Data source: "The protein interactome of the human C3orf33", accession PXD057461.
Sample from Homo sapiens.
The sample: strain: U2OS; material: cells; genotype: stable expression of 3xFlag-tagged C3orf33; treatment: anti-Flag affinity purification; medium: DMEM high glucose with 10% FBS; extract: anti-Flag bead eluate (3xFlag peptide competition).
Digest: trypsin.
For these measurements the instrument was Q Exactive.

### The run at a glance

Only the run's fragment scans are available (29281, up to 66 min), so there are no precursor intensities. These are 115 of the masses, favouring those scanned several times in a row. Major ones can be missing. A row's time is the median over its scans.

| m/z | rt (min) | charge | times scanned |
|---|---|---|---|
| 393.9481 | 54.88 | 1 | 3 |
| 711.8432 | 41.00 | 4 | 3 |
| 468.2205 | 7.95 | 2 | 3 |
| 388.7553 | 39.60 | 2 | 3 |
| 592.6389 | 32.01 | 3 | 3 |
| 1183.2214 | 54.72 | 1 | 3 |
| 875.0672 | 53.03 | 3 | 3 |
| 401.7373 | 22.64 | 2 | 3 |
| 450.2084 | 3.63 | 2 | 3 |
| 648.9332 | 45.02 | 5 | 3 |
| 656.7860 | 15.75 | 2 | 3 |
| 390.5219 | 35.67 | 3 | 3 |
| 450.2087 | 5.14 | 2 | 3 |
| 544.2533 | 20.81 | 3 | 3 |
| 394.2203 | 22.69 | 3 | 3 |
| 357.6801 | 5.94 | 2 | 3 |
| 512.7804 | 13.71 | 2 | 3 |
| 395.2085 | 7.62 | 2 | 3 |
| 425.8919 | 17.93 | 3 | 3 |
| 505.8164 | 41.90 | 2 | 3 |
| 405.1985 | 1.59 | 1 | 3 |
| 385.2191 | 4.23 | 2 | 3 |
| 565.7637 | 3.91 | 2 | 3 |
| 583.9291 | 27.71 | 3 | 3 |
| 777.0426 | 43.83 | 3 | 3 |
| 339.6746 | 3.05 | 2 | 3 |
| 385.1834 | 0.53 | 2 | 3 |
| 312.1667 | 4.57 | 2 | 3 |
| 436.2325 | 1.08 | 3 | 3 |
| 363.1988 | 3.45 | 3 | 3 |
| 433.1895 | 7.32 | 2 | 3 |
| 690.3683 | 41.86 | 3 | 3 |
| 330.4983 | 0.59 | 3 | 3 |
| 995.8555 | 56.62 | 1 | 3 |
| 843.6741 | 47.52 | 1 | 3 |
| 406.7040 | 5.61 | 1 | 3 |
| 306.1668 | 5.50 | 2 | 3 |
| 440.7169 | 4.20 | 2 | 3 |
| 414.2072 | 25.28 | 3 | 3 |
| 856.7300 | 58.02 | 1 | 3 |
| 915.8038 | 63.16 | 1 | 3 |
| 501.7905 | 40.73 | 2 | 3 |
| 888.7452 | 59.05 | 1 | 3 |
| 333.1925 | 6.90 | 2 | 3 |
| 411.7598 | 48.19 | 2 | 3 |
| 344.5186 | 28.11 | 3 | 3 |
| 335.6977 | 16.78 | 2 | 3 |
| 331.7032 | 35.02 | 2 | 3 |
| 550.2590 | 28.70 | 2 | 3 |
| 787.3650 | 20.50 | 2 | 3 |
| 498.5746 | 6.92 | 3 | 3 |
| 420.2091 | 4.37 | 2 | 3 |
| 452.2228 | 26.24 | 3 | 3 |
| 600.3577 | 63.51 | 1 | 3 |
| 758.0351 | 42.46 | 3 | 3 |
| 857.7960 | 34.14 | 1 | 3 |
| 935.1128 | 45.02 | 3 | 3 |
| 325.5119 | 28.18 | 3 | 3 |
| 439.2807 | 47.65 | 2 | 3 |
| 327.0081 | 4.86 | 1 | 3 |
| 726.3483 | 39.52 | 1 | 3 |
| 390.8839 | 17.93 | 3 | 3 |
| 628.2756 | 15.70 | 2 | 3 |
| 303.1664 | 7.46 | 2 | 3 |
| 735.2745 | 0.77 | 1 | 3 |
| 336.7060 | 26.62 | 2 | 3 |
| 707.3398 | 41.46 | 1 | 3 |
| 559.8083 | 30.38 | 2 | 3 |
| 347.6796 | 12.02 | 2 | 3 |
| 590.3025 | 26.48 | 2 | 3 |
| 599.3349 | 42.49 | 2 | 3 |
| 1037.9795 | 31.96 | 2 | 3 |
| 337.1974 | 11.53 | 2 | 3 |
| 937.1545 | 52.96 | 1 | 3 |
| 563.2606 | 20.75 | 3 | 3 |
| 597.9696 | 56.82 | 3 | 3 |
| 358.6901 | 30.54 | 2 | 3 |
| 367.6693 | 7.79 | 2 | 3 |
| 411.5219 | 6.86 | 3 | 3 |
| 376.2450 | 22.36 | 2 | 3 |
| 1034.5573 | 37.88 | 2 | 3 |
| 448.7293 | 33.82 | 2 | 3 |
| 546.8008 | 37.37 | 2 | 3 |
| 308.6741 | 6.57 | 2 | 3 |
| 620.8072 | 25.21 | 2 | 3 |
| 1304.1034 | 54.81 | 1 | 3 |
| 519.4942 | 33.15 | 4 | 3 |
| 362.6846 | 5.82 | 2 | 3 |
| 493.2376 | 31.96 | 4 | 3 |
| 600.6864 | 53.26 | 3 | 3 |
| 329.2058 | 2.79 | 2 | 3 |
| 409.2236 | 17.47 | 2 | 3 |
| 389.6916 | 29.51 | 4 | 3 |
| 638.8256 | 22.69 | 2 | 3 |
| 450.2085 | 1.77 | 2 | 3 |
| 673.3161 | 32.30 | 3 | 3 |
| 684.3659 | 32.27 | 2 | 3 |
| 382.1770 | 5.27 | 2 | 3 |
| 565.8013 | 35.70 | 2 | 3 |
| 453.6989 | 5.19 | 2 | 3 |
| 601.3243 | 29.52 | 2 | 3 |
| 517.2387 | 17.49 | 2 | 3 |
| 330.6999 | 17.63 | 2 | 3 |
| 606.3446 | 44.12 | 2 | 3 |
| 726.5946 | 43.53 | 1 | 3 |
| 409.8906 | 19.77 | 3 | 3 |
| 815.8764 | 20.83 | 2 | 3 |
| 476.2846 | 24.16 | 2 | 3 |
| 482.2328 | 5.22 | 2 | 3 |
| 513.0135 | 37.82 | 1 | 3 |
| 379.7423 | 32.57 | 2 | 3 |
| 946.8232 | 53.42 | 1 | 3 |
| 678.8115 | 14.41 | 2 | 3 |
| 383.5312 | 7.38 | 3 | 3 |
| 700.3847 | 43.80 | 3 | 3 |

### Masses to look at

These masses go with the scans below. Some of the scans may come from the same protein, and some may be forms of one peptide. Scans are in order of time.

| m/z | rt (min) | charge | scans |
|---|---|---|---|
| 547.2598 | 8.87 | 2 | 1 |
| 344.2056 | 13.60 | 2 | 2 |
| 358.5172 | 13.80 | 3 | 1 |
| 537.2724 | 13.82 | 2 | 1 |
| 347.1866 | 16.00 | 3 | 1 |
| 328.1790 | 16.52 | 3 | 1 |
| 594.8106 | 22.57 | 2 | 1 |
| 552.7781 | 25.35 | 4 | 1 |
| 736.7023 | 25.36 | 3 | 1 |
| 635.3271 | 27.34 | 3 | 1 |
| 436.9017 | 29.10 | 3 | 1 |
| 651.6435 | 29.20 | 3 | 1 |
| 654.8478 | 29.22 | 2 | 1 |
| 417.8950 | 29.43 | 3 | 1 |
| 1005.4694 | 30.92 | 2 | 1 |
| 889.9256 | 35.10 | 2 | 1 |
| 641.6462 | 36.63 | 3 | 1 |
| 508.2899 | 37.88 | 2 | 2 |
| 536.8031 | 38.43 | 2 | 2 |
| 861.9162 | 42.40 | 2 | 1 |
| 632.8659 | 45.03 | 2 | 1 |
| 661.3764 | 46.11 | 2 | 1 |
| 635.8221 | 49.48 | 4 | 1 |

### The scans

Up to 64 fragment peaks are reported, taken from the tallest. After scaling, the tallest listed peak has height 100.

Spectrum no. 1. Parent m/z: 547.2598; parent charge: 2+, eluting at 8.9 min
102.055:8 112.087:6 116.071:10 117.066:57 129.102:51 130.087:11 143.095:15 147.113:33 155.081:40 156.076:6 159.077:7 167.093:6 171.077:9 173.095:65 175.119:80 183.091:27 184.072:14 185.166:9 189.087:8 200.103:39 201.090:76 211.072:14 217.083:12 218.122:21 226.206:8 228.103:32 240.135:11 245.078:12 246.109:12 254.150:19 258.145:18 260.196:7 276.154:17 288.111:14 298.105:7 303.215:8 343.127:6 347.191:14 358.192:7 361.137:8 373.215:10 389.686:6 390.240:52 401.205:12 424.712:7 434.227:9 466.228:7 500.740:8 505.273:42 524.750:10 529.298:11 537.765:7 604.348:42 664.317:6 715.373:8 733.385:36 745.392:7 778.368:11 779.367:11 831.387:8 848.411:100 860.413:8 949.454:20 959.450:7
ID: (cam)-STDEVDSKR (85%); else something unlisted (15%)
Peak assignments: 102.055 (immonium E), 112.087 (immonium R-NH3), 117.066 (a1), 175.119 (y1), 189.087 (internal TD-CO), 217.083 (internal TD), 245.078 (internal DE), 246.109 (b2), 303.215 (y2), 343.127 (b3-H2O), 358.192 (y6-H2O 2+), 361.137 (b3), 373.215 (y3-NH3), 390.240 (y3), 424.712 (y7 2+), 466.228 (y8-H2O 2+), 505.273 (y4), 604.348 (y5), 715.373 (y6-H2O), 733.385 (y6), 831.387 (y7-NH3), 848.411 (y7), 949.454 (y8)

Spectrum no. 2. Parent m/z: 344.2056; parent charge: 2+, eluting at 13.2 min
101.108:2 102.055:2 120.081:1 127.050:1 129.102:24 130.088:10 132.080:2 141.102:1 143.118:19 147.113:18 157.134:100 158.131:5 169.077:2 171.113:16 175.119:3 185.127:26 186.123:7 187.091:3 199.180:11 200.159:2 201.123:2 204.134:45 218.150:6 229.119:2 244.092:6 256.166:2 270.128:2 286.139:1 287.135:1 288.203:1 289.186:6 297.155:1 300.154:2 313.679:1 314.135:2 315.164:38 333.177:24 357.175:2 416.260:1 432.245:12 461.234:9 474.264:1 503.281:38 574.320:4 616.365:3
ID: ALAVEGK (90%)
Peak assignments: 101.108 (immonium K), 102.055 (immonium E), 129.102 (y1-H2O), 130.088 (y1-NH3), 143.118 (internal AV-CO), 147.113 (y1), 157.134 (a2), 171.113 (internal AV), 185.127 (b2), 186.123 (y2-H2O), 201.123 (internal VE-CO), 204.134 (y2), 229.119 (internal VE), 256.166 (b3), 286.139 (internal VEG), 300.154 (internal AVE), 315.164 (y3-H2O), 333.177 (y3), 357.175 (internal AVEG), 432.245 (y4), 503.281 (y5), 616.365 (y6)

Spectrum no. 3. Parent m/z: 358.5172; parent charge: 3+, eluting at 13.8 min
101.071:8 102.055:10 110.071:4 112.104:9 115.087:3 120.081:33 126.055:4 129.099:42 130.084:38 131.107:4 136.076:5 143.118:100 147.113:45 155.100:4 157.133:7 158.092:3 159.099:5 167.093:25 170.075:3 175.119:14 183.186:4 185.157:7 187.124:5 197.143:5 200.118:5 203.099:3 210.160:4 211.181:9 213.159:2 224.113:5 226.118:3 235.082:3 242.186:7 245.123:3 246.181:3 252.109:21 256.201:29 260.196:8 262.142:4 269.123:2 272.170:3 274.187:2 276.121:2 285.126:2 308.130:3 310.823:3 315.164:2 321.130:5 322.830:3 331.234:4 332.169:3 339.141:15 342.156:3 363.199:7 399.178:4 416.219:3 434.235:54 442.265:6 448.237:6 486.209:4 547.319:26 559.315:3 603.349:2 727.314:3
ID: SGH(cam)FEQAIK (45%); else (cam)-SGHFEQAIK (25%); else something unlisted (30%)
The peaks do not settle the modification site.
Peak assignments (best match): 101.071 (immonium Q), 102.055 (immonium E), 110.071 (immonium H), 120.081 (immonium F), 130.084 (y1-NH3), 147.113 (y1), 170.075 (b3 2+), 242.186 (y2-H2O), 260.196 (y2), 308.130 (b5 2+), 321.130 (b3-H2O), 331.234 (y3), 339.141 (b3), 399.178 (internal GH(cam)F), 442.265 (y4-NH3), 486.209 (b4)

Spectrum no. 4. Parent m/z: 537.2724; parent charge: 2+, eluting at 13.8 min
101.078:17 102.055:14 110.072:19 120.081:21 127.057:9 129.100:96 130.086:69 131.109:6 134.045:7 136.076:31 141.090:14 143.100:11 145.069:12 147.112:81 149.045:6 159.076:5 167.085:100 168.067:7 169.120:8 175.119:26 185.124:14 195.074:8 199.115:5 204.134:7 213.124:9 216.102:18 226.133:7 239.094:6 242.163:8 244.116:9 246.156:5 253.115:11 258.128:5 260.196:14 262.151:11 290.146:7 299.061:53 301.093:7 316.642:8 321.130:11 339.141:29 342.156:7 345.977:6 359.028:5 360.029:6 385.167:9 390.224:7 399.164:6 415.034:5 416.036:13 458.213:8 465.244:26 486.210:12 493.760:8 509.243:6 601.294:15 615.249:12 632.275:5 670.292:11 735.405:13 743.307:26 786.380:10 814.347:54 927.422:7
ID: SGH(cam)FEQAIK (70%); else something unlisted (30%)
Peak assignments: 102.055 (immonium E), 110.072 (immonium H), 120.081 (immonium F), 129.100 (y1-H2O), 130.086 (y1-NH3), 147.112 (y1), 260.196 (y2), 321.130 (b3-H2O), 339.141 (b3), 399.164 (b7-NH3 2+), 458.213 (a4), 465.244 (y7 2+), 486.210 (b4), 493.760 (y8 2+), 615.249 (b5), 735.405 (y6), 743.307 (b6), 814.347 (b7), 927.422 (b8)

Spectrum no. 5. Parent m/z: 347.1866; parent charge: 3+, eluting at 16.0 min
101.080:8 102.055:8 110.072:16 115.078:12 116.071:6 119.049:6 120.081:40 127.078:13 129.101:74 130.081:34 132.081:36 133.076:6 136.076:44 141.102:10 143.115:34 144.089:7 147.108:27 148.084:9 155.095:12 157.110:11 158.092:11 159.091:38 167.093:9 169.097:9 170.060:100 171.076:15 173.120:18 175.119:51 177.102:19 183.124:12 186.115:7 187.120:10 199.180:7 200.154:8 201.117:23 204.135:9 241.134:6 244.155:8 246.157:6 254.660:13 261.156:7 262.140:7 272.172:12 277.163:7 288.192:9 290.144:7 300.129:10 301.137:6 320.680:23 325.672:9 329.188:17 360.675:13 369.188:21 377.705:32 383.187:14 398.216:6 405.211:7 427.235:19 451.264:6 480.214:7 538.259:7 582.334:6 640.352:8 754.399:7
ID: WVNSH(cam)LAR (75%); else something unlisted (25%)
Peak assignments: 110.072 (immonium H), 157.110 (y1-H2O), 158.092 (y1-NH3), 159.091 (immonium W), 175.119 (y1), 246.157 (y2), 277.163 (y4 2+), 320.680 (y5 2+), 369.188 (y6-NH3 2+), 377.705 (y6 2+), 427.235 (y7 2+), 640.352 (y5), 754.399 (y6)

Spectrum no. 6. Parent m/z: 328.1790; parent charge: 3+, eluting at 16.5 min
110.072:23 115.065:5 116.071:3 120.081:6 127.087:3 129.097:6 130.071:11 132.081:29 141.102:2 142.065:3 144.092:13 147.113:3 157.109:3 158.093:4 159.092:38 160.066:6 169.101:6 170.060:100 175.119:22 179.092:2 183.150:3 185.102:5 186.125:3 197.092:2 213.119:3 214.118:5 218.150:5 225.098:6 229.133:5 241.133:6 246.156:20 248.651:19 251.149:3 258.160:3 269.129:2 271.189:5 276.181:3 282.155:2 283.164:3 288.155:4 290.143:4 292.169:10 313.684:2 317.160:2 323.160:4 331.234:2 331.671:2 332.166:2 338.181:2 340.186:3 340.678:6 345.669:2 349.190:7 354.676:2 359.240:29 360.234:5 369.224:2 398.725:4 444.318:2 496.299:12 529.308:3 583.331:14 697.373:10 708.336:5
ID: WVNSHLAR (99%)
Peak assignments: 110.072 (immonium H), 157.109 (y1-H2O), 158.093 (y1-NH3), 159.092 (immonium W), 175.119 (y1), 186.125 (internal VN-CO), 214.118 (internal VN), 225.098 (internal SH), 246.156 (y2), 248.651 (y4 2+), 251.149 (internal HL), 258.160 (a2), 283.164 (y5-H2O 2+), 292.169 (y5 2+), 338.181 (internal SHL), 340.186 (y6-H2O 2+), 340.678 (y6-NH3 2+), 349.190 (y6 2+), 359.240 (y3), 398.725 (y7 2+), 496.299 (y4), 583.331 (y5), 697.373 (y6)

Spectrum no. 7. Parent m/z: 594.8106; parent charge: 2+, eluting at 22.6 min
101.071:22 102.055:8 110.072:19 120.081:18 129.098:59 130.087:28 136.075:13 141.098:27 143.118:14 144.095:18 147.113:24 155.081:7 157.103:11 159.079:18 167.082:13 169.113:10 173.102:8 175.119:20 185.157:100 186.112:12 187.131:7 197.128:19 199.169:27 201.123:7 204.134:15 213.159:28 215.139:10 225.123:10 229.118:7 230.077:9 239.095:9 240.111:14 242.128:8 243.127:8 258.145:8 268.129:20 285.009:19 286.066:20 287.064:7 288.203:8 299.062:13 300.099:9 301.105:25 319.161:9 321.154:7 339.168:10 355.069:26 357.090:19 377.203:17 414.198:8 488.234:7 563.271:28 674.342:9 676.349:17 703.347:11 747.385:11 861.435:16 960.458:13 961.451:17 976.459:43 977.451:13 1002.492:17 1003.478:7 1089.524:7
ID: VLDNAIE(cam)TEK (75%); else something unlisted (25%)
Peak assignments: 102.055 (immonium E), 130.087 (y1-NH3), 147.113 (y1), 213.159 (b2), 258.145 (y2-H2O), 377.203 (y3), 414.198 (internal LDNA), 563.271 (y4), 676.349 (y5), 747.385 (y6), 861.435 (y7), 976.459 (y8)

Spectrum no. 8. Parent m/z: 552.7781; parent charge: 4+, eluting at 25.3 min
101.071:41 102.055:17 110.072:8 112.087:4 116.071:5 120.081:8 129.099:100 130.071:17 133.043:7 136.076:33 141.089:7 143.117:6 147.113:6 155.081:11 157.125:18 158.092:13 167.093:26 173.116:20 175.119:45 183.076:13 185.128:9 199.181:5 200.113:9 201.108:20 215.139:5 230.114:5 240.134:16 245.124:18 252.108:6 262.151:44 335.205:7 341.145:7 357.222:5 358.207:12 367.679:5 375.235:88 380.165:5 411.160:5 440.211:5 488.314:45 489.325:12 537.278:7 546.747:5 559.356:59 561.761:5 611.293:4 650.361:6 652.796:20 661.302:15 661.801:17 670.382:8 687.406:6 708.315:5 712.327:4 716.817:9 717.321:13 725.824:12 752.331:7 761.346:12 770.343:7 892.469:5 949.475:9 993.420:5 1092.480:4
ID: EAEKLESEH(cam)PDQAQAILSR (20%); else (cam)-EAEKLESEHPDQAQAILSR (5%); else something unlisted (75%)
The peaks do not settle the modification site.
Peak assignments (best match): 101.071 (immonium Q), 102.055 (a1), 110.072 (immonium H), 112.087 (immonium R-NH3), 158.092 (y1-NH3), 175.119 (y1), 183.076 (b2-H2O), 185.128 (internal AI), 245.124 (y2-NH3), 262.151 (y2), 335.205 (y6-H2O 2+), 341.145 (internal PDQ), 357.222 (y3-H2O), 358.207 (y3-NH3), 375.235 (y3), 411.160 (internal SEH(cam)), 440.211 (b4-H2O), 488.314 (y4), 546.747 (b9-H2O 2+), 559.356 (y5), 652.796 (b11-H2O 2+), 661.801 (b11 2+), 670.382 (y6-NH3), 687.406 (y6), 716.817 (b12-H2O 2+), 717.321 (b12-NH3 2+), 725.824 (b12 2+), 752.331 (b13-H2O 2+), 761.346 (b13 2+), 1092.480 (b9-H2O)

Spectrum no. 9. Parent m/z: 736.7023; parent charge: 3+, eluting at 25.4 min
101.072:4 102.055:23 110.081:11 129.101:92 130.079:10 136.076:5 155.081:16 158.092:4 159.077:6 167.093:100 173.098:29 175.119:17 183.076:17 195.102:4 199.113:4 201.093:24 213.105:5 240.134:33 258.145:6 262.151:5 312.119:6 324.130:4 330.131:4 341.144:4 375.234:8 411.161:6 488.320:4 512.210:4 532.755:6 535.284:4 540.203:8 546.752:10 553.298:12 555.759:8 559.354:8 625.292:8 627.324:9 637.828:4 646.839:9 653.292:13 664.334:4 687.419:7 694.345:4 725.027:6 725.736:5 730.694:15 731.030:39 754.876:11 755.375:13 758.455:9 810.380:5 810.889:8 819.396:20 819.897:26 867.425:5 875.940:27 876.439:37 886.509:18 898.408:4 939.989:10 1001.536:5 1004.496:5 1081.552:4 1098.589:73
ID: EAEKLESEH(cam)PDQAQAILSR (90%)
Peak assignments: 101.072 (immonium Q), 102.055 (a1), 158.092 (y1-NH3), 175.119 (y1), 183.076 (b2-H2O), 240.134 (internal EK-H2O), 258.145 (internal EK), 262.151 (y2), 312.119 (b3-H2O), 324.130 (internal EH(cam)), 330.131 (b3), 341.144 (internal PDQ), 375.234 (y3), 411.161 (internal SEH(cam)), 488.320 (y4), 540.203 (internal ESEH(cam)), 546.752 (b9-H2O 2+), 553.298 (b5-H2O), 555.759 (b9 2+), 559.354 (y5), 637.828 (y11-H2O 2+), 646.839 (y11 2+), 653.292 (b11-NH3 2+), 687.419 (y6), 730.694 (prec-H2O 3+), 731.030 (prec-NH3 3+), 754.876 (y13 2+), 755.375 (y13 2+ isotope), 758.455 (y7), 810.889 (y14-NH3 2+), 819.396 (y14 2+), 819.897 (y14 2+ isotope), 867.425 (y15-NH3 2+), 875.940 (y15 2+), 876.439 (y15 2+ isotope), 886.509 (y8), 898.408 (b8-H2O), 939.989 (y16 2+), 1001.536 (y9), 1004.496 (y17 2+), 1081.552 (y10-NH3), 1098.589 (y10)

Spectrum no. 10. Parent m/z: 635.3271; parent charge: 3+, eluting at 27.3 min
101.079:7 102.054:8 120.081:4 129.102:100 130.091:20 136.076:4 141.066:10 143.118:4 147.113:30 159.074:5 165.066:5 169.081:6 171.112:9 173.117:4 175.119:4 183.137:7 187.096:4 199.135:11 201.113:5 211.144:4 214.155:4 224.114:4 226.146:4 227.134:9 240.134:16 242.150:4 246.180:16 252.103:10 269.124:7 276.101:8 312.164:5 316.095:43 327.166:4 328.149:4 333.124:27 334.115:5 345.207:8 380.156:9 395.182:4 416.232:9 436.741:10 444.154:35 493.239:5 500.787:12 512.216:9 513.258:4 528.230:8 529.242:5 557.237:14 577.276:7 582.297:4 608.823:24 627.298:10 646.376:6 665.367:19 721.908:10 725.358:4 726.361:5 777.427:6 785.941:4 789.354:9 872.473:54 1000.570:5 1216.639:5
ID: EGM(ox)QLISEKPETEAVVK (99%)
Peak assignments: 102.054 (a1), 129.102 (y1-H2O), 143.118 (internal AV-CO), 147.113 (y1), 159.074 (a2), 171.112 (internal AV), 214.155 (internal QL-CO), 242.150 (internal QL), 246.180 (y2), 276.101 (internal M(ox)Q), 316.095 (b3-H2O), 328.149 (internal PET), 333.124 (internal GM(ox)Q), 436.741 (y8 2+), 444.154 (b4-H2O), 500.787 (y9 2+), 528.230 (internal PETEA), 557.237 (b5-H2O), 608.823 (y11 2+), 627.298 (internal PETEAV), 646.376 (y6), 665.367 (y12 2+), 721.908 (y13 2+), 777.427 (y14-NH3 2+), 785.941 (y14 2+), 872.473 (y8), 1000.570 (y9), 1216.639 (y11)

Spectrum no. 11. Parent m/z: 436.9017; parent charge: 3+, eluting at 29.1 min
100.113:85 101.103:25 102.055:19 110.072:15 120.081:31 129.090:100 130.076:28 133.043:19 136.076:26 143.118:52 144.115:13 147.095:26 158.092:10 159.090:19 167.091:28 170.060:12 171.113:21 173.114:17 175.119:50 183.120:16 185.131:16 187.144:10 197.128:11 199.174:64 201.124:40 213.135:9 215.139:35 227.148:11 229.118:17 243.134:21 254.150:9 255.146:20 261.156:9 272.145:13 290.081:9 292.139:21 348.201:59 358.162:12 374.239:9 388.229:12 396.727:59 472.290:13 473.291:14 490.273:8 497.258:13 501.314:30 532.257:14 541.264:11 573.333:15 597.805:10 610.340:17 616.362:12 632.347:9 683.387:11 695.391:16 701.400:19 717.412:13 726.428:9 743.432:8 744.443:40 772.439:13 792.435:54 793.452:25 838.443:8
ID: LEDLEVIQH(cam)R (40%); else something unlisted (60%)
Peak assignments: 102.055 (immonium E), 110.072 (immonium H), 158.092 (y1-NH3), 175.119 (y1), 215.139 (a2), 243.134 (b2), 358.162 (b3), 497.258 (y3), 610.340 (y4), 838.443 (y6)

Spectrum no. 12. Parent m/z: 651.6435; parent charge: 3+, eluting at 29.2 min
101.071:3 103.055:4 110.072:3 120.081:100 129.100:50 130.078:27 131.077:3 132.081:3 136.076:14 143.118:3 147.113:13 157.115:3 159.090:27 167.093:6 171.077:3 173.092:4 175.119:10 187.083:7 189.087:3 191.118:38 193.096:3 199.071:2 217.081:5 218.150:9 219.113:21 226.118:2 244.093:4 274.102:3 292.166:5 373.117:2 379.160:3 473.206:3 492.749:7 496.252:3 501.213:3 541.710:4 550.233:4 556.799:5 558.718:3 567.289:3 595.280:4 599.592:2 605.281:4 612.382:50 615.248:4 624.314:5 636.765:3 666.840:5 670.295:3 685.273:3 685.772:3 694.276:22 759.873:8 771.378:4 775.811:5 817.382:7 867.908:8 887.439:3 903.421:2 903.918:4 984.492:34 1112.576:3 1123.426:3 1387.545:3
ID: FATDGEGYKPC(cam)DPQVIR (99%)
Peak assignments: 101.071 (immonium Q), 120.081 (immonium F), 136.076 (immonium Y), 173.092 (internal AT), 175.119 (y1), 189.087 (internal TD-CO), 191.118 (a2), 199.071 (internal TD-H2O), 217.081 (internal TD), 219.113 (b2), 226.118 (internal PQ), 244.093 (internal GEG), 274.102 (internal TDG), 292.166 (a3), 373.117 (internal PC(cam)D), 492.749 (y8 2+), 501.213 (internal KPC(cam)D), 556.799 (y9 2+), 612.382 (y5), 666.840 (y11 2+), 759.873 (y13 2+), 817.382 (y14 2+), 867.908 (y15 2+), 887.439 (y7), 903.421 (y16 2+), 903.918 (y16 2+ isotope), 984.492 (y8), 1112.576 (y9)

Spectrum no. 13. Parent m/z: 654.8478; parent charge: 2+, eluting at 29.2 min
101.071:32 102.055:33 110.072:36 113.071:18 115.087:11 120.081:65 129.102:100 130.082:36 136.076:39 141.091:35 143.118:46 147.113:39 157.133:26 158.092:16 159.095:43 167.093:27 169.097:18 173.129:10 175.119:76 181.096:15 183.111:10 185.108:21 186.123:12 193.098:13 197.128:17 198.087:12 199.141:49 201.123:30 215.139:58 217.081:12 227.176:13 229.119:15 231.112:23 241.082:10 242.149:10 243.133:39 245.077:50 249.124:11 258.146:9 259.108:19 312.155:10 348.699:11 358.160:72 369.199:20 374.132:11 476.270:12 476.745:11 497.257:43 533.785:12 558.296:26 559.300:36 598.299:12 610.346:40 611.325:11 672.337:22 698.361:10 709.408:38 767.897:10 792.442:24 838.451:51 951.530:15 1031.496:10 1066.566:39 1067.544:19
ID: LEDLEVIQH(cam)R (90%)
Peak assignments: 101.071 (immonium Q), 102.055 (immonium E), 110.072 (immonium H), 158.092 (y1-NH3), 175.119 (y1), 215.139 (a2), 243.133 (b2), 358.160 (b3), 369.199 (y2), 476.270 (y7 2+), 497.257 (y3), 533.785 (y8 2+), 598.299 (y9 2+), 610.346 (y4), 709.408 (y5), 838.451 (y6), 951.530 (y7), 1066.566 (y8)

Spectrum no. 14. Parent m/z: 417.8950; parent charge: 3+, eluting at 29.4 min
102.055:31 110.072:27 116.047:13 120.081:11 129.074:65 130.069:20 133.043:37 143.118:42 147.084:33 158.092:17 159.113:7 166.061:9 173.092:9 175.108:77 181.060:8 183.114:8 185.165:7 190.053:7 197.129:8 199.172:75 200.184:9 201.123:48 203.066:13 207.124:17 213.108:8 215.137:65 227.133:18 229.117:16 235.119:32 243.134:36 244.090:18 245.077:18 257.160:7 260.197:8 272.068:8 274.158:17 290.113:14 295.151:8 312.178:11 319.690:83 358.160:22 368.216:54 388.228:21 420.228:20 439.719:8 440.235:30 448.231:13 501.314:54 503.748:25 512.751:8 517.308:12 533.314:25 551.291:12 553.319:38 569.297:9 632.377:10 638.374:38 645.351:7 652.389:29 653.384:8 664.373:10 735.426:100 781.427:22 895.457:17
Relative to scan 13, this peptide measures about 57.02 Da lighter. Recurring here: that scan's b2 and b3. Shifted by that mass: scan 13's y2 to 312.178, y3 to 440.235, y4 to 553.319, y5 to 652.389, y6 to 781.427.
ID: LEDLEVIQHR (99%)
Peak assignments: 102.055 (immonium E), 110.072 (immonium H), 158.092 (y1-NH3), 215.137 (a2), 243.134 (b2), 295.151 (y2-NH3), 312.178 (y2), 358.160 (b3), 440.235 (y3), 553.319 (y4), 652.389 (y5), 781.427 (y6)
Probable second peptide in the scan: LLEC(cam)PHLNVR [z=3] - 388.228 (y3), 501.314 (y4), 638.374 (y5), 735.426 (y6), 895.457 (y7)

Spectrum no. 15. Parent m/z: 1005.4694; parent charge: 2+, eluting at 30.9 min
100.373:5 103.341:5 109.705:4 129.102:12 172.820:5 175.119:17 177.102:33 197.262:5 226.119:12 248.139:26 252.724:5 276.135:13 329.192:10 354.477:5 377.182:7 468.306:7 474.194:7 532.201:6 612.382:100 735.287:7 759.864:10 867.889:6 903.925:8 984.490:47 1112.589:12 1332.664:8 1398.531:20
Against scan 12, the neutral mass is about 57.02 Da heavier. Shared peaks include scan 12's y1, y5, y8, y9 and y13 2+. Shifted by that mass: that scan's b2 to 276.135.
ID: (cam)-FATDGEGYKPC(cam)DPQVIR (70%); else something unlisted (30%)
Peak assignments: 175.119 (y1), 177.102 (a1), 226.119 (internal PQ), 248.139 (a2), 276.135 (b2), 377.182 (b3), 474.194 (b4-H2O), 612.382 (y5), 735.287 (b7), 759.864 (y13 2+), 984.490 (y8), 1112.589 (y9), 1332.664 (y11)

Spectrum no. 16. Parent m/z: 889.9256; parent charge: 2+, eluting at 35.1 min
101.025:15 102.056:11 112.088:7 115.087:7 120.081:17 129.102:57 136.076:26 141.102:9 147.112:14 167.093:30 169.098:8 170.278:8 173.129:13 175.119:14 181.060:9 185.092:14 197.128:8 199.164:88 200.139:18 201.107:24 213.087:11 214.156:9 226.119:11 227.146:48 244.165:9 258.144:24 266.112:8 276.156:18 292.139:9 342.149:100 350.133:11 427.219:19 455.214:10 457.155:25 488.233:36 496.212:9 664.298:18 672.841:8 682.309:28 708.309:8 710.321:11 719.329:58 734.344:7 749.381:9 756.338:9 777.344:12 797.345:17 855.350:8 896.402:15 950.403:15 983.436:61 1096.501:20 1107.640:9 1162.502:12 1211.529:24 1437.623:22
ID: LLDPEDISVDH(cam)PDEK (75%); else something unlisted (25%)
Peak assignments: 102.056 (immonium E), 129.102 (y1-H2O), 147.112 (y1), 258.144 (y2-H2O), 276.156 (y2), 455.214 (internal LDPE), 457.155 (internal DPED), 488.233 (y4), 496.212 (internal SVDH(cam)), 664.298 (y5-H2O), 682.309 (y5), 710.321 (y12-H2O 2+), 719.329 (y12 2+), 797.345 (y6), 896.402 (y7), 983.436 (y8), 1437.623 (y12)

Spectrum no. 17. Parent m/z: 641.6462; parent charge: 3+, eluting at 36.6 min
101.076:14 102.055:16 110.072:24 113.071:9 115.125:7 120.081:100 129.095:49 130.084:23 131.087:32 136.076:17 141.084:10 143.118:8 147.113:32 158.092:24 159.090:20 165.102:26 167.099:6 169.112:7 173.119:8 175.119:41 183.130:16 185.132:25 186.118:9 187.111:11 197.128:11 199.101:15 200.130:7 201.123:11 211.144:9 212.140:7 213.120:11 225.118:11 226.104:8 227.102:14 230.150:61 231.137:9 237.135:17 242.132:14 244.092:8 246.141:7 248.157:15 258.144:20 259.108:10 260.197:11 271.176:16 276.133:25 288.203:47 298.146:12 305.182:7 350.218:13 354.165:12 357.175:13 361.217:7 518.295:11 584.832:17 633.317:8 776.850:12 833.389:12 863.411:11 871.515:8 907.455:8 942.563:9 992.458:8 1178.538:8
ID: FQIQDISVETEDNKEK (90%)
Peak assignments: 102.055 (immonium E), 120.081 (immonium F), 130.084 (y1-NH3), 147.113 (y1), 258.144 (y2-H2O), 259.108 (b2-NH3), 276.133 (b2), 357.175 (internal IQD), 361.217 (a3), 518.295 (y4), 633.317 (y5), 863.411 (y7), 992.458 (y8), 1178.538 (y10)

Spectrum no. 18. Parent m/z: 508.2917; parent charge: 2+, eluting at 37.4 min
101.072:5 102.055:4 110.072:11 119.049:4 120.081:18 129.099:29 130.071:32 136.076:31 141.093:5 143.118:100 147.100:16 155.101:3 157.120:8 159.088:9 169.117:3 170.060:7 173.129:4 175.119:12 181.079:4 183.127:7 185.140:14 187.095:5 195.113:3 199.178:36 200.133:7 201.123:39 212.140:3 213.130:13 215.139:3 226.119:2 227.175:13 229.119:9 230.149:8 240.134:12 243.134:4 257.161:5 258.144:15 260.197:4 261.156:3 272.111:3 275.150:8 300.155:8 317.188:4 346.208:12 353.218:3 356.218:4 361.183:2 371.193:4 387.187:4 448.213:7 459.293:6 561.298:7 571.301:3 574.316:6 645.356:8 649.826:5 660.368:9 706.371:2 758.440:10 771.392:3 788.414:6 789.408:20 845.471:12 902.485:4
ID: LLEVLSGER (50%); else LLEVISGER (50%)
These differ only by I and L, which have the same mass.
Peak assignments (best match): 102.055 (immonium E), 175.119 (y1), 199.178 (a2), 227.175 (b2), 356.218 (b3), 361.183 (y3), 448.213 (y4), 561.298 (y5), 660.368 (y6), 771.392 (y7-H2O), 789.408 (y7), 902.485 (y8)

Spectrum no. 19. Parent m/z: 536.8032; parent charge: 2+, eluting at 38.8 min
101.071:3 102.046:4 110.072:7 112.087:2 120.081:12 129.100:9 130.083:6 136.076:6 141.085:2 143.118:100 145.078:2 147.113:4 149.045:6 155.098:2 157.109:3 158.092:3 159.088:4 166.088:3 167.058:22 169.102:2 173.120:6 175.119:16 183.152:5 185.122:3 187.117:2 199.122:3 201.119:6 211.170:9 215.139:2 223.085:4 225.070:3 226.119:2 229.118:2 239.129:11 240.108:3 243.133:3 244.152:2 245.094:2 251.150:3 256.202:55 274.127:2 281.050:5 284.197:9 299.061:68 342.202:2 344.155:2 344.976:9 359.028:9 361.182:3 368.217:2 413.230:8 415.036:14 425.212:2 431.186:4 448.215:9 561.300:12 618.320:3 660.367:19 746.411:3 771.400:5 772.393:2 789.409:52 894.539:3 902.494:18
ID: (cam)-LLEVLSGER (45%); else (cam)-LLEVISGER (45%)
These differ only by I and L, which have the same mass.
Peak assignments (best match): 112.087 (immonium R-NH3), 143.118 (a1), 157.109 (y1-H2O), 158.092 (y1-NH3), 175.119 (y1), 215.139 (internal LE-CO), 229.118 (internal EV), 243.133 (internal LE), 256.202 (a2), 284.197 (b2), 342.202 (internal LEV), 344.155 (y3-NH3), 361.182 (y3), 431.186 (y4-NH3), 448.215 (y4), 561.300 (y5), 660.367 (y6), 771.400 (y7-H2O), 789.409 (y7), 902.494 (y8)

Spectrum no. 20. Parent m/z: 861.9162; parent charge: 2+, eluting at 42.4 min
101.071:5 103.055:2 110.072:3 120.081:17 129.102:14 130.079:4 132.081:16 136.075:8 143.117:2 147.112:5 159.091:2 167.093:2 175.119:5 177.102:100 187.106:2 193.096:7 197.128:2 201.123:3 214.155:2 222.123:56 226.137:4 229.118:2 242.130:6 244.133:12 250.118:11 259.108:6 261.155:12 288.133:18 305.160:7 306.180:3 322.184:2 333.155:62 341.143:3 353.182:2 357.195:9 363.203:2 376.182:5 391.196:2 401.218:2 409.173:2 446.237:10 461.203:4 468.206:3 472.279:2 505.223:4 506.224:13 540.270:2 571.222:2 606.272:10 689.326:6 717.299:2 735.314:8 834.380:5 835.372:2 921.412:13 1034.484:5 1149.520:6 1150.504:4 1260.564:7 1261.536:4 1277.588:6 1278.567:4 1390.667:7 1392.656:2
ID: (cam)-FQIQDISVETEDNK (75%); else something unlisted (25%)
Peak assignments: 101.071 (immonium Q), 120.081 (immonium F), 129.102 (y1-H2O), 147.112 (y1), 177.102 (a1), 187.106 (internal SV), 201.123 (internal IS), 229.118 (internal DI), 261.155 (y2), 305.160 (a2), 333.155 (b2), 376.182 (y3), 446.237 (b3), 505.223 (y4), 606.272 (y5), 689.326 (b5), 717.299 (y6-H2O), 735.314 (y6), 834.380 (y7), 921.412 (y8), 1149.520 (y10), 1260.564 (y11-NH3), 1277.588 (y11), 1390.667 (y12)

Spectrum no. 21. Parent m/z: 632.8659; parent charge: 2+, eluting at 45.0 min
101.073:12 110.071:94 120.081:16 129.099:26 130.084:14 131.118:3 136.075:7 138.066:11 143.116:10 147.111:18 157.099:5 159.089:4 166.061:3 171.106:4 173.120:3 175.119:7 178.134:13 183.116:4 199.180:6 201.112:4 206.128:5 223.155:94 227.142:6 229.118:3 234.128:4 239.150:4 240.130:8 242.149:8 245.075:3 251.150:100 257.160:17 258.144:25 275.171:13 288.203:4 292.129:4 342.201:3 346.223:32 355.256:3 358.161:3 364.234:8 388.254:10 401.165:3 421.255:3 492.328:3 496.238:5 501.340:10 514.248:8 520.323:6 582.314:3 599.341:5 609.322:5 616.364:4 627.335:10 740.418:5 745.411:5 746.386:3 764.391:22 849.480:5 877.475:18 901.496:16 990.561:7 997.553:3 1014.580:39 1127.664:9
ID: HLLGVEDLLQK (99%)
Peak assignments: 110.071 (immonium H), 130.084 (y1-NH3), 147.111 (y1), 223.155 (a2), 229.118 (internal VE), 242.149 (internal LQ), 245.075 (internal ED), 251.150 (b2), 257.160 (y2-H2O), 258.144 (y2-NH3), 275.171 (y2), 342.201 (internal DLL), 346.223 (b3-H2O), 358.161 (internal EDL), 364.234 (b3), 388.254 (y3), 401.165 (internal GVED), 421.255 (b4), 492.328 (a5), 501.340 (y4), 520.323 (b5), 599.341 (y5-NH3), 616.364 (y5), 745.411 (y6), 746.386 (b7-H2O), 764.391 (b7), 849.480 (a8), 877.475 (b8), 901.496 (y8), 990.561 (b9), 997.553 (y9-NH3), 1014.580 (y9), 1127.664 (y10)

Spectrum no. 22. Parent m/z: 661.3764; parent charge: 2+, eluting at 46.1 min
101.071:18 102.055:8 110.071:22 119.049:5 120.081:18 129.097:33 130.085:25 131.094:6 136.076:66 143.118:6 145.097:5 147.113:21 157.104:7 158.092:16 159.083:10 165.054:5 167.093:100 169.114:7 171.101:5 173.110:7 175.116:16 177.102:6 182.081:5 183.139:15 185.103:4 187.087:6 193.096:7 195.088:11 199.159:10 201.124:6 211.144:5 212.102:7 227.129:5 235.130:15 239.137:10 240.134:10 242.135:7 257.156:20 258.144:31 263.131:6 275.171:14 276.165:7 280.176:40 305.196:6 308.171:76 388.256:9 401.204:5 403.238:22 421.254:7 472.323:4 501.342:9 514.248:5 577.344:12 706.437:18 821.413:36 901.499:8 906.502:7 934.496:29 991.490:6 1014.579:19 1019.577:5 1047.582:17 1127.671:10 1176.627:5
Relative to scan 21, the neutral mass is about 57.02 Da heavier. Recurring here: that scan's y1, y2, y3, y4, y8, y9 and y10. Shifted by that mass: that scan's b2 to 308.171, b3 to 421.254, b5 to 577.344, b7 to 821.413, b8 to 934.496.
ID: H(cam)LLGVEDLLQK (70%); else (cam)-HLLGVEDLLQK (20%)
The peaks do not settle the modification site.
Peak assignments (best match): 101.071 (immonium Q), 102.055 (immonium E), 110.071 (immonium H), 130.085 (y1-NH3), 147.113 (y1), 167.093 (a1), 258.144 (y2-NH3), 275.171 (y2), 280.176 (a2), 308.171 (b2), 388.256 (y3), 421.254 (b3), 501.342 (y4), 577.344 (b5), 821.413 (b7), 901.499 (y8), 906.502 (a8), 934.496 (b8), 1014.579 (y9), 1047.582 (b9), 1127.671 (y10)

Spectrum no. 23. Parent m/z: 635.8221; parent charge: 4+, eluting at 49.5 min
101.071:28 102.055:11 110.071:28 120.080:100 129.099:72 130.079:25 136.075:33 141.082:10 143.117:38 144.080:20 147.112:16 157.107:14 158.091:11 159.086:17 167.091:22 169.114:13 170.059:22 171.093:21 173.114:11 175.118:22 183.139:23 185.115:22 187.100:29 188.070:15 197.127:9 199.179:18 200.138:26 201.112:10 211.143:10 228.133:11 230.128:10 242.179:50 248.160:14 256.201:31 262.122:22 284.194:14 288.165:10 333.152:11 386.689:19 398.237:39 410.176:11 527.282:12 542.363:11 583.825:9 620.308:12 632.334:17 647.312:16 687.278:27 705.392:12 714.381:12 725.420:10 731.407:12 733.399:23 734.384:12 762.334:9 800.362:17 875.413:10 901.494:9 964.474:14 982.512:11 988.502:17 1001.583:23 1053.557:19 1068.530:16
ID: SNAHYNLQNAFNLAEQH(cam)LGLTK (35%); else something unlisted (65%)
Peak assignments: 101.071 (immonium Q), 102.055 (immonium E), 110.071 (immonium H), 120.080 (immonium F), 136.075 (immonium Y), 147.112 (y1), 248.160 (y2), 284.194 (internal LGL), 333.152 (internal NAF), 410.176 (b4), 527.282 (y9 2+), 583.825 (y10 2+), 632.334 (y11-NH3 2+), 687.278 (b6), 714.381 (y12 2+), 725.420 (y6), 800.362 (b7), 982.512 (y8), 1053.557 (y9)

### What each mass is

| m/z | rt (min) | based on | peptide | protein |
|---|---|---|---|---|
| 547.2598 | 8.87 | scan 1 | (cam)-STDEVDSKR | SPTBN1 |
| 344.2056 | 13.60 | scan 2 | ALAVEGK | SPTBN1 (or a close relative) |
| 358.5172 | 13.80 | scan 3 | SGH(cam)FEQAIK (only a guess) | SPTBN1, if the peptide is right |
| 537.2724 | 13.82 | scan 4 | SGH(cam)FEQAIK (uncertain) | SPTBN1, if the peptide is right |
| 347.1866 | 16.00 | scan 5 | WVNSH(cam)LAR (uncertain) | SPTBN1 (or a close relative), if the peptide is right |
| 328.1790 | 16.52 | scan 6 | WVNSHLAR | SPTBN1 (or a close relative) |
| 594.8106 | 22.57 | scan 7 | VLDNAIE(cam)TEK (uncertain) | SPTBN1, if the peptide is right |
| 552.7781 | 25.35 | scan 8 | EAEKLESEH(cam)PDQAQAILSR (only a guess) | SPTBN1, if the peptide is right |
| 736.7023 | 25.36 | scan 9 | EAEKLESEH(cam)PDQAQAILSR | SPTBN1 |
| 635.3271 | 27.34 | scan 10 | EGM(ox)QLISEKPETEAVVK | SPTBN1 |
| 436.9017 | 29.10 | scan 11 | LEDLEVIQH(cam)R (only a guess) | SPTBN1, if the peptide is right |
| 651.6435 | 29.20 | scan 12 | FATDGEGYKPC(cam)DPQVIR | SPTBN1 |
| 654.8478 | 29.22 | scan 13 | LEDLEVIQH(cam)R | SPTBN1 |
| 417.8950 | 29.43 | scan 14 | LEDLEVIQHR | SPTBN1 |
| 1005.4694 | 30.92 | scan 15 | (cam)-FATDGEGYKPC(cam)DPQVIR (uncertain) | SPTBN1, if the peptide is right |
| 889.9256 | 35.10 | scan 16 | LLDPEDISVDH(cam)PDEK (uncertain) | SPTBN1, if the peptide is right |
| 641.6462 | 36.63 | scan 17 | FQIQDISVETEDNKEK | SPTBN1 (or a close relative) |
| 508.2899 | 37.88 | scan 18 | LLEVLSGER (I or L uncertain) | SPTBN1 (or a close relative) |
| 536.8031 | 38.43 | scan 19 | (cam)-LLEVLSGER (I or L uncertain) | SPTBN1 (or a close relative) |
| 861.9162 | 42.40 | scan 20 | (cam)-FQIQDISVETEDNK (uncertain) | SPTBN1 (or a close relative), if the peptide is right |
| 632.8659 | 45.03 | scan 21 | HLLGVEDLLQK | SPTBN1 |
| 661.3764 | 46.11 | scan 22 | H(cam)LLGVEDLLQK (site uncertain) | SPTBN1 |
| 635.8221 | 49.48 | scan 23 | SNAHYNLQNAFNLAEQH(cam)LGLTK (only a guess) | SPTBN1, if the peptide is right |

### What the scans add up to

- Scans 1, 2, 6, 9, 10, 12, 13, 14, 17, 18, 19, 21 and 22: 10 peptides of Spectrin beta chain, non-erythrocytic 1 (SPTBN1, Q01082). These scans cover residues 63-70, 91-99, 157-172, 282-288, 559-569, 594-610, 881-890, 1018-1036, 1336-1352 and 1452-1460 of its 2364 residues. 4 of the peptides could also come from a close relative. Scans 3, 4, 5, 7, 8, 11, 15, 16, 20 and 23 may belong here too.